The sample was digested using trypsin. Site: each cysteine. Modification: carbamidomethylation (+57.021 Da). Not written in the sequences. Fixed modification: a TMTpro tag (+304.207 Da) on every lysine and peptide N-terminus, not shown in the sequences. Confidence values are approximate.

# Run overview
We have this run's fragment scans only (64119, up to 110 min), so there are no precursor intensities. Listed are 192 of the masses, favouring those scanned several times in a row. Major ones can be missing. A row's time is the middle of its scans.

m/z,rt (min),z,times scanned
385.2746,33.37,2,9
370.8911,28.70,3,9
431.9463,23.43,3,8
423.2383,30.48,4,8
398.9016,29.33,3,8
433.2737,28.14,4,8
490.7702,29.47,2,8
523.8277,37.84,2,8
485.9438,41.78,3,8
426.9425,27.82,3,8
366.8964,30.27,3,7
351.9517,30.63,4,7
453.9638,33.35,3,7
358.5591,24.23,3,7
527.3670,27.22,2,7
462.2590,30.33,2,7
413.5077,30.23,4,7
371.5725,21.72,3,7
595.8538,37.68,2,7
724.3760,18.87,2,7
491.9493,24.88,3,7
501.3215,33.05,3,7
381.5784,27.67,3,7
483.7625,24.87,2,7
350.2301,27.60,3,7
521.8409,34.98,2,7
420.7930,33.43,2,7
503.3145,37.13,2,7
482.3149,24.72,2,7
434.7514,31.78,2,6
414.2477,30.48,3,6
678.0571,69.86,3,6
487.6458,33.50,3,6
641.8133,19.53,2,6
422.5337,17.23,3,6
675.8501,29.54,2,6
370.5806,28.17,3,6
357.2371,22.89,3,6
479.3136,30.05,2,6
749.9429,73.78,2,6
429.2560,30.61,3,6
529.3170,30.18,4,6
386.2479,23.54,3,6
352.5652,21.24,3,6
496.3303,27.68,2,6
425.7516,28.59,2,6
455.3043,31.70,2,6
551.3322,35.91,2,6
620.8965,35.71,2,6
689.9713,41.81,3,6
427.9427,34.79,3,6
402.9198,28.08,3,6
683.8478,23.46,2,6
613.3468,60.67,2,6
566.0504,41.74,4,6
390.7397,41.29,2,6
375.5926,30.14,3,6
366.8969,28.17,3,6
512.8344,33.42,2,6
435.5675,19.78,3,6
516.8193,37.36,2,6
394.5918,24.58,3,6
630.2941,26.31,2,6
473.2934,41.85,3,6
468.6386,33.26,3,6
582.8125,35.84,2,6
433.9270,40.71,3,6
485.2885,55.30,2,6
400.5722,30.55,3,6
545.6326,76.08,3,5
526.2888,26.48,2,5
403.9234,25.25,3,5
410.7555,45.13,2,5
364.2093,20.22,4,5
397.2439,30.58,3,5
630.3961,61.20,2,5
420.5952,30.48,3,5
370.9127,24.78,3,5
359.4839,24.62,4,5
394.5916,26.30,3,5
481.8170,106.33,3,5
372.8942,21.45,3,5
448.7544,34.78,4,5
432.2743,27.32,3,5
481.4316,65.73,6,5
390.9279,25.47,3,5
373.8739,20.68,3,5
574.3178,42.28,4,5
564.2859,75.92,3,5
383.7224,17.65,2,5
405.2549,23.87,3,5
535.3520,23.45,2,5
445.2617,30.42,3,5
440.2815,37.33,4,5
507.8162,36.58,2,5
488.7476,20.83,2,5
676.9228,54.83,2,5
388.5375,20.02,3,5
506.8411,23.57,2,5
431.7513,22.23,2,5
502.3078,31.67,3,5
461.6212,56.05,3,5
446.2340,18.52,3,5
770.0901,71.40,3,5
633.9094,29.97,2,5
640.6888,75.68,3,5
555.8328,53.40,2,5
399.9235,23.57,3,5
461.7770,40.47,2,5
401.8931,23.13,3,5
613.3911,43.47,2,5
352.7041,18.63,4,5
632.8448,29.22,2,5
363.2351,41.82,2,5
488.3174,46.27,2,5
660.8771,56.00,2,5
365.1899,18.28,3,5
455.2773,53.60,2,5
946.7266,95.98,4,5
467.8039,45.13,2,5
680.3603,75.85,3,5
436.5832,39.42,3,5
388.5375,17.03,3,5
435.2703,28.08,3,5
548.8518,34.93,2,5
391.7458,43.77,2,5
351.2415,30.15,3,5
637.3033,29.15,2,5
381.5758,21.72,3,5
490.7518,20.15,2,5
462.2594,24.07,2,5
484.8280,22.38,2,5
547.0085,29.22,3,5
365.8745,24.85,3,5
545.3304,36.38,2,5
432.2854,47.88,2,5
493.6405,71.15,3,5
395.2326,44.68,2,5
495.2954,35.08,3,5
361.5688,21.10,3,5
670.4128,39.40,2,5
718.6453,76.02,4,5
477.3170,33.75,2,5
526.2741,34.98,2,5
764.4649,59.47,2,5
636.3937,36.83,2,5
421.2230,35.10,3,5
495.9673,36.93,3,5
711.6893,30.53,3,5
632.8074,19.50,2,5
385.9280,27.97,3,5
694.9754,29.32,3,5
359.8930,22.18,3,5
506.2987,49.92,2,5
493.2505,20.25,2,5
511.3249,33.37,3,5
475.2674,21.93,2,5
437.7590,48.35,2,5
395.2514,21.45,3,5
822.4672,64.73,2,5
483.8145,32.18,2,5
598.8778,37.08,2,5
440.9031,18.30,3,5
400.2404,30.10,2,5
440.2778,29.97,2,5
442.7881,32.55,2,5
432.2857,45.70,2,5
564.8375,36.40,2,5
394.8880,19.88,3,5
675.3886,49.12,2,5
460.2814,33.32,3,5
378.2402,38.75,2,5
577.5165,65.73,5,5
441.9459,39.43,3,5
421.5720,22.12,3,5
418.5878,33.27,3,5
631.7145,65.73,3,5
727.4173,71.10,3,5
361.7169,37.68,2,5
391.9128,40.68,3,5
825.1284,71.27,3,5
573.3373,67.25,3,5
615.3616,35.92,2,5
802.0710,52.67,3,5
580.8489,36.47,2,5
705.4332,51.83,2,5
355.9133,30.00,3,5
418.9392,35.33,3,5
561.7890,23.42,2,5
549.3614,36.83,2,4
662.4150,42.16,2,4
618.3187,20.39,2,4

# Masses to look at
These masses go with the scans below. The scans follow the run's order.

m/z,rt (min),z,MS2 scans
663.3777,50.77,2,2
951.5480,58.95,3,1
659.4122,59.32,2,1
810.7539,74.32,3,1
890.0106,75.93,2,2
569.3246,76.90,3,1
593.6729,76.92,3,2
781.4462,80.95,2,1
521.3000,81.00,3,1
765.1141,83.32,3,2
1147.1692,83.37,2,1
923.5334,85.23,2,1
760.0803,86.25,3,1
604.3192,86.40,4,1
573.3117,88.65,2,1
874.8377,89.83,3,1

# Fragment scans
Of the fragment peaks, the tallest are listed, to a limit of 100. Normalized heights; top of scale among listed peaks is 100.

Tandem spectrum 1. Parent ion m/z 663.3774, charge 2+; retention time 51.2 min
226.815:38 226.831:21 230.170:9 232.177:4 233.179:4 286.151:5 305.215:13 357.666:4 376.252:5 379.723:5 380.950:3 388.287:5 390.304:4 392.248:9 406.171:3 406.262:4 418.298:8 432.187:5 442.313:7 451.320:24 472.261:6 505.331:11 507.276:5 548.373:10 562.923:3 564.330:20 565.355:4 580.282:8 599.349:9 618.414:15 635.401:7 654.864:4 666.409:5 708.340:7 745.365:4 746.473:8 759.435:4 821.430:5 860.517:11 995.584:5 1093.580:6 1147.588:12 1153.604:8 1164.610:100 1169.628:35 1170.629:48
What each peak is: 618.414 b3; 305.215 cleaved tag; 505.331 b2; 860.517 b6; 392.248 b1; 746.473 b4; 580.282 y5; 708.340 y6; 821.430 y7; 286.151 y2-NH3; 654.864 p-NH3++
Peptide candidates:
- SILQGGYQR | 0.99

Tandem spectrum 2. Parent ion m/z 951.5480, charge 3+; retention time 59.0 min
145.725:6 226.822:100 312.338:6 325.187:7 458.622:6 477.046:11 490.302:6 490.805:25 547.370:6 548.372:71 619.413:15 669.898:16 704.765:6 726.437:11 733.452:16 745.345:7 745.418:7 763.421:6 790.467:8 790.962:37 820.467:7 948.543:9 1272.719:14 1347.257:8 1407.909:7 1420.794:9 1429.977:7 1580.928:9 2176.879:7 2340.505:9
What each peak is: 548.372 y2; 790.962 b10++; 490.805 b4++; 669.898 b8++; 733.452 y4; 619.413 y3; 1272.719 y9; 726.437 b9++; 1580.928 b10; 948.543 y6; 325.187 int PIN
Peptide candidates:
- GKAN[+0.9840]TGVTLEPINSQNAPK | 0.85

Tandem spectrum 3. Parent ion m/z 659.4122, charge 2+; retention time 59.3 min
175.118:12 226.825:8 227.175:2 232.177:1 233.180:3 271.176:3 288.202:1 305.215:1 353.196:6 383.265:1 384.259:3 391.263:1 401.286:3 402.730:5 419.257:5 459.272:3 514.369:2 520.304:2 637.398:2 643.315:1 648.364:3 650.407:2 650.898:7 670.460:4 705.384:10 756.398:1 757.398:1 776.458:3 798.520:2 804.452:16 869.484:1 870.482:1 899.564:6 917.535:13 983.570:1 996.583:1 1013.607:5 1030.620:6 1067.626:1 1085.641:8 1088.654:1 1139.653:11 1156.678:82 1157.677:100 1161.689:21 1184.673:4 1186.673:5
What each peak is: 804.452 b5; 917.535 b6; 175.118 y1; 705.384 b4; 650.898 p-NH3++; 1030.620 b7; 899.564 y8; 419.257 b1; 670.460 y6; 271.176 y2-NH3; 648.364 b3; 776.458 a5; 384.259 y3-NH3; 401.286 y3; 650.407 p-H2O++; 514.369 y4; 798.520 y7; 520.304 b2; 305.215 cleaved tag; 391.263 a1; 288.202 y2; 383.265 int GVIL
Peptide candidates:
- NTQGVILIR | 0.99

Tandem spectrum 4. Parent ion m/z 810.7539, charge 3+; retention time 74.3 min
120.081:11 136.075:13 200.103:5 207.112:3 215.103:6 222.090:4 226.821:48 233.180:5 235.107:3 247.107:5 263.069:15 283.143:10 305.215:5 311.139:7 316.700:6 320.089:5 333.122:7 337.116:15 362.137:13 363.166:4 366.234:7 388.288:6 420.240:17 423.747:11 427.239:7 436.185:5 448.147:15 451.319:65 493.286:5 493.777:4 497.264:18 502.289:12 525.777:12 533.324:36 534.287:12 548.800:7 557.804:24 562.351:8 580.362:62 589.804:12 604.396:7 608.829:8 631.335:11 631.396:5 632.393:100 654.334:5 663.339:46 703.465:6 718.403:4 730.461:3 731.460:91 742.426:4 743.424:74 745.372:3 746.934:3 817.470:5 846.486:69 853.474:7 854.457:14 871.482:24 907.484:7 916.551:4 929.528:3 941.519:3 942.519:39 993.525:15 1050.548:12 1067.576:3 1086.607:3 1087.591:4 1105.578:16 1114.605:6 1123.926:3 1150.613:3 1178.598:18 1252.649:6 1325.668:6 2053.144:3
What each peak is: 632.393 b3; 731.460 b4; 743.424 y3; 846.486 b5; 451.319 y1; 580.362 y2; 942.519 y5; 533.324 b2; 871.482 y4; 1178.598 b8; 420.240 b1; 1105.578 y6; 448.147 int DM[+15.9949]GQ; 993.525 b6; 263.069 int DM[+15.9949]; 854.457 y4-NH3; 362.137 int VDM[+15.9949]; 136.075 imm. Y; 1050.548 b7; 120.081 imm. F; 283.143 int FY-CO; 562.351 y2-H2O; 604.396 a3; 427.239 y4-H2O++; 311.139 int FY; 853.474 y4-H2O; 333.122 int M[+15.9949]GQ; 1114.605 b8-CH4SO; 215.103 int VD; 1252.649 y7; 1325.668 b9; 703.465 a4; 200.103 int AQ; 320.089 int DM[+15.9949]G; 305.215 cleaved tag; 363.166 int YAQ; 929.528 b6-CH4SO; 207.112 int YA-CO; 1150.613 a8; 235.107 int YA
Peptide candidates:
- DLVVDM[+15.9949]GQFYAQYEK | 0.99

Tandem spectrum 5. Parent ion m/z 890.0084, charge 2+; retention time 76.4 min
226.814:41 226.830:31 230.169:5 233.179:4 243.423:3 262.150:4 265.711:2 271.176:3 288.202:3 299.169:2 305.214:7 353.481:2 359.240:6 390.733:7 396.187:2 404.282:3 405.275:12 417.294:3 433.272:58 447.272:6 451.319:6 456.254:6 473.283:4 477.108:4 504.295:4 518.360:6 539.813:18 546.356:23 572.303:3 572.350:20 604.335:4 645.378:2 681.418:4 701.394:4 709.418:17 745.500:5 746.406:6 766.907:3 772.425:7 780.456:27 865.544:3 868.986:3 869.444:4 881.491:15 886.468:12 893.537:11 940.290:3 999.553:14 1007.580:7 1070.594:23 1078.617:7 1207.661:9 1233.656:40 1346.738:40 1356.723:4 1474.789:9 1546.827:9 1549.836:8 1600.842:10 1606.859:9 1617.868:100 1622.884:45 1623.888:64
What each peak is: 433.272 b1; 1233.656 y11; 1346.738 y12; 780.456 b4; 546.356 b2; 1070.594 y10; 572.350 y5; 709.418 b3; 881.491 p-NH3++; 999.553 y9; 886.468 y8; 405.275 a1; 893.537 b5; 1207.661 b8; 1474.789 b11-NH3; 1007.580 b6; 305.214 cleaved tag; 1078.617 b7; 772.425 y7; 518.360 a2; 359.240 y3; 456.254 y4-NH3; 869.444 y8-NH3; 701.394 y6; 473.283 y4; 681.418 a3; 288.202 y2; 271.176 y2-NH3; 865.544 a5; 299.169 int ALN
Peptide candidates:
- QIYALNAEVNALR | 0.99

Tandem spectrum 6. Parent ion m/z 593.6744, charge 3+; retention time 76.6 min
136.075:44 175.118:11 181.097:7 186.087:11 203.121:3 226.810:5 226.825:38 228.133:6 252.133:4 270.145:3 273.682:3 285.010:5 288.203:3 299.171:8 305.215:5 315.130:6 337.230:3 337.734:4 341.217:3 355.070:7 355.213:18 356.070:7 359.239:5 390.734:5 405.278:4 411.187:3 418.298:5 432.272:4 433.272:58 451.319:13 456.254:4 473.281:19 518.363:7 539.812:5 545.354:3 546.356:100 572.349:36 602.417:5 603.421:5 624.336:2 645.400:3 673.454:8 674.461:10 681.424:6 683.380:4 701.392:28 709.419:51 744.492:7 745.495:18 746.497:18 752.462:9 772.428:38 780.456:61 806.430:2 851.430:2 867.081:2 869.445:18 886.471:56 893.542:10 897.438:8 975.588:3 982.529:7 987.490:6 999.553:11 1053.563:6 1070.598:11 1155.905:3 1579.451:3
Same neutral mass as scan 5, in a different charge state and at about the same time. The peaks in common include that scan's y3, y4, y5, y6, y7, y8, y9 and y10.
What each peak is: 546.356 b2; 780.456 b4; 433.272 b1; 886.471 y8; 709.419 b3; 136.075 imm. Y; 772.428 y7; 572.349 y5; 701.392 y6; 473.281 y4; 869.445 y8-NH3; 175.118 y1; 999.553 y9; 1070.598 y10; 186.087 int NA; 893.542 b5; 752.462 a4; 299.171 int ALN; 518.363 a2; 982.529 y9-NH3; 681.424 a3; 315.130 int NAE; 1053.563 y10-NH3; 228.133 int LN; 359.239 y3; 305.215 cleaved tag; 405.278 a1; 683.380 y6-H2O; 456.254 y4-NH3; 288.203 y2
Peptide candidates:
- QIYALNAEVNALR | 0.99

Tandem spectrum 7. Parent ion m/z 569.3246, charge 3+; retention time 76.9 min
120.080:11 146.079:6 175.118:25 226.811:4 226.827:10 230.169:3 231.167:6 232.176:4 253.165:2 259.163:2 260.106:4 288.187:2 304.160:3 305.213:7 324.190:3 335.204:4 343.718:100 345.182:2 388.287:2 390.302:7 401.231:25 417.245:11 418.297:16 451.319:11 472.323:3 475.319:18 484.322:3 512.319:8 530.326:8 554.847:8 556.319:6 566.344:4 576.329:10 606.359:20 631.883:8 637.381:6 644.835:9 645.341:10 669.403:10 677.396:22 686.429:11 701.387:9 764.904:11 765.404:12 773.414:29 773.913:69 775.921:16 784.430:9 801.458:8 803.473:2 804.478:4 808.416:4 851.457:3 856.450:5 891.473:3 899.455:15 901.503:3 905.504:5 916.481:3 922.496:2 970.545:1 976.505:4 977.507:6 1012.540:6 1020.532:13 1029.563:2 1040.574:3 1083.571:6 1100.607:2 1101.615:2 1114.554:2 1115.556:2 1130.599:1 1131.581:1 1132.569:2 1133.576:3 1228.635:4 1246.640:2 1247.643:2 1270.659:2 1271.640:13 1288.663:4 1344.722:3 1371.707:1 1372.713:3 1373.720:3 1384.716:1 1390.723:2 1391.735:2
What each peak is: 343.718 y5++; 175.118 y1; 401.231 y6++; 677.396 b4; 606.359 b3; 475.319 b2; 418.297 b1; 899.455 y7-NH3; 1271.640 y11-NH3; 1020.532 b7; 686.429 y5; 417.245 y3; 669.403 y5-NH3; 645.341 y11++ iso1; 644.835 y11++; 784.430 y6-NH3; 801.458 y6; 512.319 int LRLE; 305.213 cleaved tag; 390.302 a1; 1012.540 y8-NH3; 556.319 y4-NH3; 1083.571 y9-NH3; 905.504 b6; 1288.663 y11; 335.204 y5-NH3++; 260.106 int GMA; 916.481 y7; 304.160 y2; 1029.563 y8; 1101.615 y9 iso1; 1100.607 y9; 1270.659 y11-H2O
Peptide candidates:
- IGMAIDDLRLER | 0.99

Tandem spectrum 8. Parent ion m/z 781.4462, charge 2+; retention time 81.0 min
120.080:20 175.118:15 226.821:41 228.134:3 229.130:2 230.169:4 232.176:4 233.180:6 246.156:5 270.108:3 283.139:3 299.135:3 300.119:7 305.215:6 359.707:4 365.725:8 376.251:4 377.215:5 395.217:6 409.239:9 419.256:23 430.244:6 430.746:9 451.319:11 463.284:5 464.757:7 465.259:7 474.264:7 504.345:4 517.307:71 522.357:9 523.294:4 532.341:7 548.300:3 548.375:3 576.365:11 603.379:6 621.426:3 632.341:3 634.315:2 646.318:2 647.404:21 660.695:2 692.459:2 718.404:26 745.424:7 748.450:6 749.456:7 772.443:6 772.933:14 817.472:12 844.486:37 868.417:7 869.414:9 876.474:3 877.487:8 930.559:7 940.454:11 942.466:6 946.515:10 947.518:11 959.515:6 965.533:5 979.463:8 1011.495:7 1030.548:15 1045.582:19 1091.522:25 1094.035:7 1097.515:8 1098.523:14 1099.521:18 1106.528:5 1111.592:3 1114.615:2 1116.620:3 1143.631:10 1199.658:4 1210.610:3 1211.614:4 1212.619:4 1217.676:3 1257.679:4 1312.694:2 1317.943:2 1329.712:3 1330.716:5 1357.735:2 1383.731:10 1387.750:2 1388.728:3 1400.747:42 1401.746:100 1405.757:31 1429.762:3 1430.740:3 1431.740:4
What each peak is: 517.307 y5; 844.486 y8; 718.404 b4; 419.256 b1; 1045.582 b7; 175.118 y1; 1030.548 y10; 772.933 p-NH3++; 817.472 b5; 1143.631 y11; 532.341 b2; 930.559 b6; 745.424 y7; 305.215 cleaved tag; 959.515 y9; 603.379 b3; 772.443 p-H2O++; 246.156 y2; 504.345 a2; 1199.658 b9-H2O; 1217.676 b9; 632.341 y6; 1116.620 b8; 229.130 y2-NH3
Peptide candidates:
- NIADVLDATVAR | 0.99

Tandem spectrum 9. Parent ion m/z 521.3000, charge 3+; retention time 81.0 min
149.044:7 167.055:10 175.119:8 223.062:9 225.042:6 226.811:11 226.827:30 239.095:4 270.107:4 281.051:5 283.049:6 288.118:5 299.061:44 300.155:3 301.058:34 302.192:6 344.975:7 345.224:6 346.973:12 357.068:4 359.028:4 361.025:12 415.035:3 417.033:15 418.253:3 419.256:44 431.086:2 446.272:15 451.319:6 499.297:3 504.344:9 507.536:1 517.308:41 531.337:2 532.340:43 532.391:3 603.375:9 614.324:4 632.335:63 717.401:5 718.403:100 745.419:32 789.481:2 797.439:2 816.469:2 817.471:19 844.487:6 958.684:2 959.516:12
Same neutral mass as scan 8, in a different charge state and at about the same time. Recurring here: scan 8's b4, b5, y1, y5, y6, y7, y8 and y9.
What each peak is: 718.403 b4; 632.335 y6; 419.256 b1; 532.340 b2; 517.308 y5; 745.419 y7; 817.471 b5; 446.272 y4; 959.516 y9; 504.344 a2; 603.375 b3; 175.119 y1; 345.224 y3; 844.487 y8; 288.118 int DAT; 614.324 y6-H2O; 270.107 int DAT-H2O; 300.155 int IAD; 499.297 y5-H2O; 789.481 a5
Peptide candidates:
- NIADVLDATVAR | 0.99

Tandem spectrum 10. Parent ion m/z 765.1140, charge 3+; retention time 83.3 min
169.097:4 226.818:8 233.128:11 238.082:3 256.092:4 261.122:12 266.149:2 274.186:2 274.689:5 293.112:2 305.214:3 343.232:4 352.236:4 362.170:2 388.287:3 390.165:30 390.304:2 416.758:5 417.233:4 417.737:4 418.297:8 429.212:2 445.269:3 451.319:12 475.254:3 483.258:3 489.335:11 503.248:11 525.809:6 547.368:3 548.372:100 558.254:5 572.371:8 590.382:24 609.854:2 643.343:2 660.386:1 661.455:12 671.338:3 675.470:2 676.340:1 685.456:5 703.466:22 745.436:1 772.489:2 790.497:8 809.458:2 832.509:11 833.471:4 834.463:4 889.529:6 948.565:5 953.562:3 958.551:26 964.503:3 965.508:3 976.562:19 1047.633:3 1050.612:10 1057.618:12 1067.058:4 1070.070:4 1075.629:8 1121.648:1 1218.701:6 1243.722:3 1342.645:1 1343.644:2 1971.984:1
What each peak is: 548.372 y2; 390.165 int PYE; 958.551 b7-H2O; 590.382 b3; 703.466 b4; 976.562 b7; 661.455 y3; 451.319 y1; 1057.618 b8-H2O; 261.122 int PY; 832.509 b5; 489.335 b2; 503.248 int PYEL; 233.128 int PY-CO; 1050.612 y6; 1075.629 b8; 418.297 b1; 790.497 y4; 572.371 b3-H2O; 889.529 b6; 1218.701 y8; 525.809 y6++; 558.254 int PAPYE; 948.565 a7; 685.456 b4-H2O; 274.689 y2++; 169.097 int PA; 1047.633 a8; 671.338 int PAPYEL; 953.562 y5; 1243.722 b10; 305.214 cleaved tag; 429.212 int PAPY; 675.470 a4; 293.112 int YE; 772.489 y4-H2O; 609.854 y8++; 266.149 int PAP; 390.304 a1; 1121.648 y7
Peptide candidates:
- LATIEGSVPAPYELPK | 0.99

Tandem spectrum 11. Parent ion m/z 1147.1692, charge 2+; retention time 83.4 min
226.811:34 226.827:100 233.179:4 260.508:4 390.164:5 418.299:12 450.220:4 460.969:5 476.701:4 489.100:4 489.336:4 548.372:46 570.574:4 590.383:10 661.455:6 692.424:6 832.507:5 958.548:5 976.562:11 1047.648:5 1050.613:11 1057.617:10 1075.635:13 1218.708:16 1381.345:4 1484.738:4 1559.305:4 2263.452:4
Same neutral mass as scan 10, in a different charge state and at about the same time. Shared peaks include scan 10's b3, b5, b7, b8, y2, y3, y6 and y8.
What each peak is: 548.372 y2; 1218.708 y8; 1075.635 b8; 418.299 b1; 976.562 b7; 1050.613 y6; 590.383 b3; 1057.617 b8-H2O; 661.455 y3; 958.548 b7-H2O; 390.164 int PYE; 832.507 b5; 489.336 b2
Peptide candidates:
- LATIEGSVPAPYELPK | 0.99

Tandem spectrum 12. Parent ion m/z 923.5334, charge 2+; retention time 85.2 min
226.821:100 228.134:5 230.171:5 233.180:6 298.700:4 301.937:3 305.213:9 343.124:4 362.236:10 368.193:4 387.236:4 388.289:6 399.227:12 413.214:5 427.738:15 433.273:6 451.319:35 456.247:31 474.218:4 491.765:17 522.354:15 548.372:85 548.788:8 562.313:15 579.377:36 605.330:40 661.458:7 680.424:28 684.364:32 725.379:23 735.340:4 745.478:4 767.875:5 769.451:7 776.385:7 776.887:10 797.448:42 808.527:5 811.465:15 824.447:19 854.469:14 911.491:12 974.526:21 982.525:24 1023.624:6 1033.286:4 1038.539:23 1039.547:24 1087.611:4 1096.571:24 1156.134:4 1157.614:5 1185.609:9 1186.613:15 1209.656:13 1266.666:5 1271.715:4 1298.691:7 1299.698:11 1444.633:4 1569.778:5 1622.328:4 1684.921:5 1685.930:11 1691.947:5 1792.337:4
What each peak is: 548.372 y2; 451.319 y1; 1039.547 b7 iso1; 1038.539 b7; 725.379 b4; 824.447 b5; 562.313 b3; 1299.698 b9 iso1; 362.236 b1; 1185.609 b8; 305.213 cleaved tag; 1298.691 b9; 661.458 y3; 433.273 b2; 1157.614 a8; 808.527 y4
Peptide candidates:
- GAEYVVDFLPK | 0.99

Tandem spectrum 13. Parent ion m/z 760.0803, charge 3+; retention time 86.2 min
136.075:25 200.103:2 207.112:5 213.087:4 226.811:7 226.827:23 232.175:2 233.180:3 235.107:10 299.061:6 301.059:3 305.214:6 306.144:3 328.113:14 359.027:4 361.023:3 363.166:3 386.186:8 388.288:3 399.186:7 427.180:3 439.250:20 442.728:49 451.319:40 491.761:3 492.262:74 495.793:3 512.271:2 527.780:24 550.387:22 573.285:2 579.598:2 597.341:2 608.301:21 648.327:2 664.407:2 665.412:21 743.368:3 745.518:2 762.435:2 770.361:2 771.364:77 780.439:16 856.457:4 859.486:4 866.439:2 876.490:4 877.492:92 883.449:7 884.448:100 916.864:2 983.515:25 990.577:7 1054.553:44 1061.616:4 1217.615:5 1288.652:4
What each peak is: 884.448 b5; 877.492 y5; 771.364 b4; 1054.553 b7; 451.319 y1; 136.075 imm. Y; 983.515 b6; 550.387 y2; 665.412 y3; 608.301 b3; 439.250 y5++; 780.439 y4; 328.113 int PDD; 235.107 int AY; 990.577 y6; 305.214 cleaved tag; 207.112 int AY-CO; 1217.615 b8; 1288.652 b9; 213.087 int PD; 1061.616 y7; 856.457 a5; 859.486 y5-H2O; 306.144 int AYA; 495.793 y6++; 427.180 int PDDV; 743.368 a4; 762.435 y4-H2O; 866.439 b5-H2O
Peptide candidates:
- MGDYIVAYALPDDVK | 0.99

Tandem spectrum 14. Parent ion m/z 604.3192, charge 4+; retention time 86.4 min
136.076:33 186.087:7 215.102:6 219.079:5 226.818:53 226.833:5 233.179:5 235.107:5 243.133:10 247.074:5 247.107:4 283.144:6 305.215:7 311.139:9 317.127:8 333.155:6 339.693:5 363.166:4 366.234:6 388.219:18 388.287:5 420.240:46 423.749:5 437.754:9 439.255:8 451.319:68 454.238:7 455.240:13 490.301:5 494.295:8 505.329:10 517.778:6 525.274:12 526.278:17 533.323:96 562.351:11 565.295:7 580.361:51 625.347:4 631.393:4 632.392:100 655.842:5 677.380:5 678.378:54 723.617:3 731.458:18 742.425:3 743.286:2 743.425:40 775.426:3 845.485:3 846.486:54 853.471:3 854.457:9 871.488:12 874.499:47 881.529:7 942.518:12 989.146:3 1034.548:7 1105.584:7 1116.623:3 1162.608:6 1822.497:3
Against scan 4, the neutral mass is about 15.99 Da lighter. Shared peaks include that scan's b4, b5, y1, y2, y3, y4, y5 and y6. Moved by the same mass: scan 4's b7 to 1034.548, b8 to 1162.608.
What each peak is: 632.392 b3; 533.323 b2; 451.319 y1; 846.486 b5; 580.361 y2; 420.240 b1; 743.425 y3; 136.076 imm. Y; 731.458 b4; 942.518 y5; 871.488 y4; 562.351 y2-H2O; 505.329 a2; 311.139 int FY; 854.457 y4-NH3; 317.127 int MGQ; 305.215 cleaved tag; 1034.548 b7; 1105.584 y6; 186.087 int GQ; 283.144 int FY-CO; 215.102 int VD; 333.155 int GQF; 1162.608 b8; 247.074 int DM; 235.107 int YA; 219.079 int DM-CO; 363.166 int YAQ; 853.471 y4-H2O
Peptide candidates:
- DLVVDMGQFYAQYEK | 0.99

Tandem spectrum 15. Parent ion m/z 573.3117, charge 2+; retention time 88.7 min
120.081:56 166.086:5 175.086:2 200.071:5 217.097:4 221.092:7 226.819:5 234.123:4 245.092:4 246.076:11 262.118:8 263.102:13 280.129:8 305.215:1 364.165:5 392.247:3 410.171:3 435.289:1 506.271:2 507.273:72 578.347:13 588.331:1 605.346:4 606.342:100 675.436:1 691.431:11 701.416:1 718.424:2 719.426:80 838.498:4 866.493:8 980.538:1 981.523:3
What each peak is: 606.342 b3; 719.426 b4; 507.273 b2; 120.081 imm. F; 578.347 a3; 263.102 y2-NH3; 691.431 a4; 262.118 y2-H2O; 866.493 b5; 280.129 y2; 166.086 y1; 838.498 a5; 392.247 b1; 410.171 y3-NH3; 305.215 cleaved tag; 980.538 b6; 588.331 b3-H2O; 701.416 b4-H2O
Peptide candidates:
- SDVLFNF | 0.99

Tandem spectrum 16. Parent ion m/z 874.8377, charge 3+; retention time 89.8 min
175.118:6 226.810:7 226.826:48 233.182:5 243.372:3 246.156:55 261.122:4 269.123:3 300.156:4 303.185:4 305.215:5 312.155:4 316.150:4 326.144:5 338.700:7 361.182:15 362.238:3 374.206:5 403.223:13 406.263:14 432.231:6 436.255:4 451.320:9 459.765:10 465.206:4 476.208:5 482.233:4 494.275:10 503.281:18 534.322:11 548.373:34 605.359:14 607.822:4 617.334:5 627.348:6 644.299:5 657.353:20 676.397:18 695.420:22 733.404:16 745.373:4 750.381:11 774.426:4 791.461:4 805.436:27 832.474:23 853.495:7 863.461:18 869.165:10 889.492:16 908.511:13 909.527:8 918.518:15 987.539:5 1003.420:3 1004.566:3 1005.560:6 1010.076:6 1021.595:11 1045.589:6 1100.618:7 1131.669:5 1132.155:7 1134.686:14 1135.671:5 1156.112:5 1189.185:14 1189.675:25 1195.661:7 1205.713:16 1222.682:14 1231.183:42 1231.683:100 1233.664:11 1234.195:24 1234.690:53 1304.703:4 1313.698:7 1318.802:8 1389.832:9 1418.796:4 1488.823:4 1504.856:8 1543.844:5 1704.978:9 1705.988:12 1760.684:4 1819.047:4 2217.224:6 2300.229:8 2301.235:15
What each peak is: 246.156 y2; 805.436 b5; 695.420 y10++; 676.397 b4; 1205.713 y8; 361.182 y3; 918.518 b6; 605.359 b3; 406.263 b1; 1134.686 y7; 1189.185 b17++; 908.511 y5; 1705.988 y13 iso1; 1233.664 b9; 534.322 b2; 1021.595 y6; 869.165 p-NH3+++; 1704.978 y13; 1389.832 y10; 1504.856 y11; 909.527 y14++; 1318.802 y9; 1100.618 b8-H2O; 175.118 y1; 1005.560 b7; 2217.224 y18; 987.539 b7-H2O; 1131.669 b16++; 476.208 y4; 305.215 cleaved tag; 1304.703 b10; 300.156 int LDA; 1488.823 b12; 316.150 int SLD; 1004.566 y6-NH3
Peptide candidates:
- TQAAELSLDALALLKDDAR | 0.99

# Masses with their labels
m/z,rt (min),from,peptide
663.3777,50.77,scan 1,SILQGGYQR
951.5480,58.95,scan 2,GKAN[+0.9840]TGVTLEPINSQNAPK
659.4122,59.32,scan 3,NTQGVILIR
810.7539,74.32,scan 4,DLVVDM[+15.9949]GQFYAQYEK
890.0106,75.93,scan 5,QIYALNAEVNALR
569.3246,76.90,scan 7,IGMAIDDLRLER
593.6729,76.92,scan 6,QIYALNAEVNALR
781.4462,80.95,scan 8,NIADVLDATVAR
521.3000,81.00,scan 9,NIADVLDATVAR
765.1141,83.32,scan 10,LATIEGSVPAPYELPK
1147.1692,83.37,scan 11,LATIEGSVPAPYELPK
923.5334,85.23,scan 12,GAEYVVDFLPK
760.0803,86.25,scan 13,MGDYIVAYALPDDVK
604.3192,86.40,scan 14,DLVVDMGQFYAQYEK
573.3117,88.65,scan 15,SDVLFNF
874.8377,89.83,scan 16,TQAAELSLDALALLKDDAR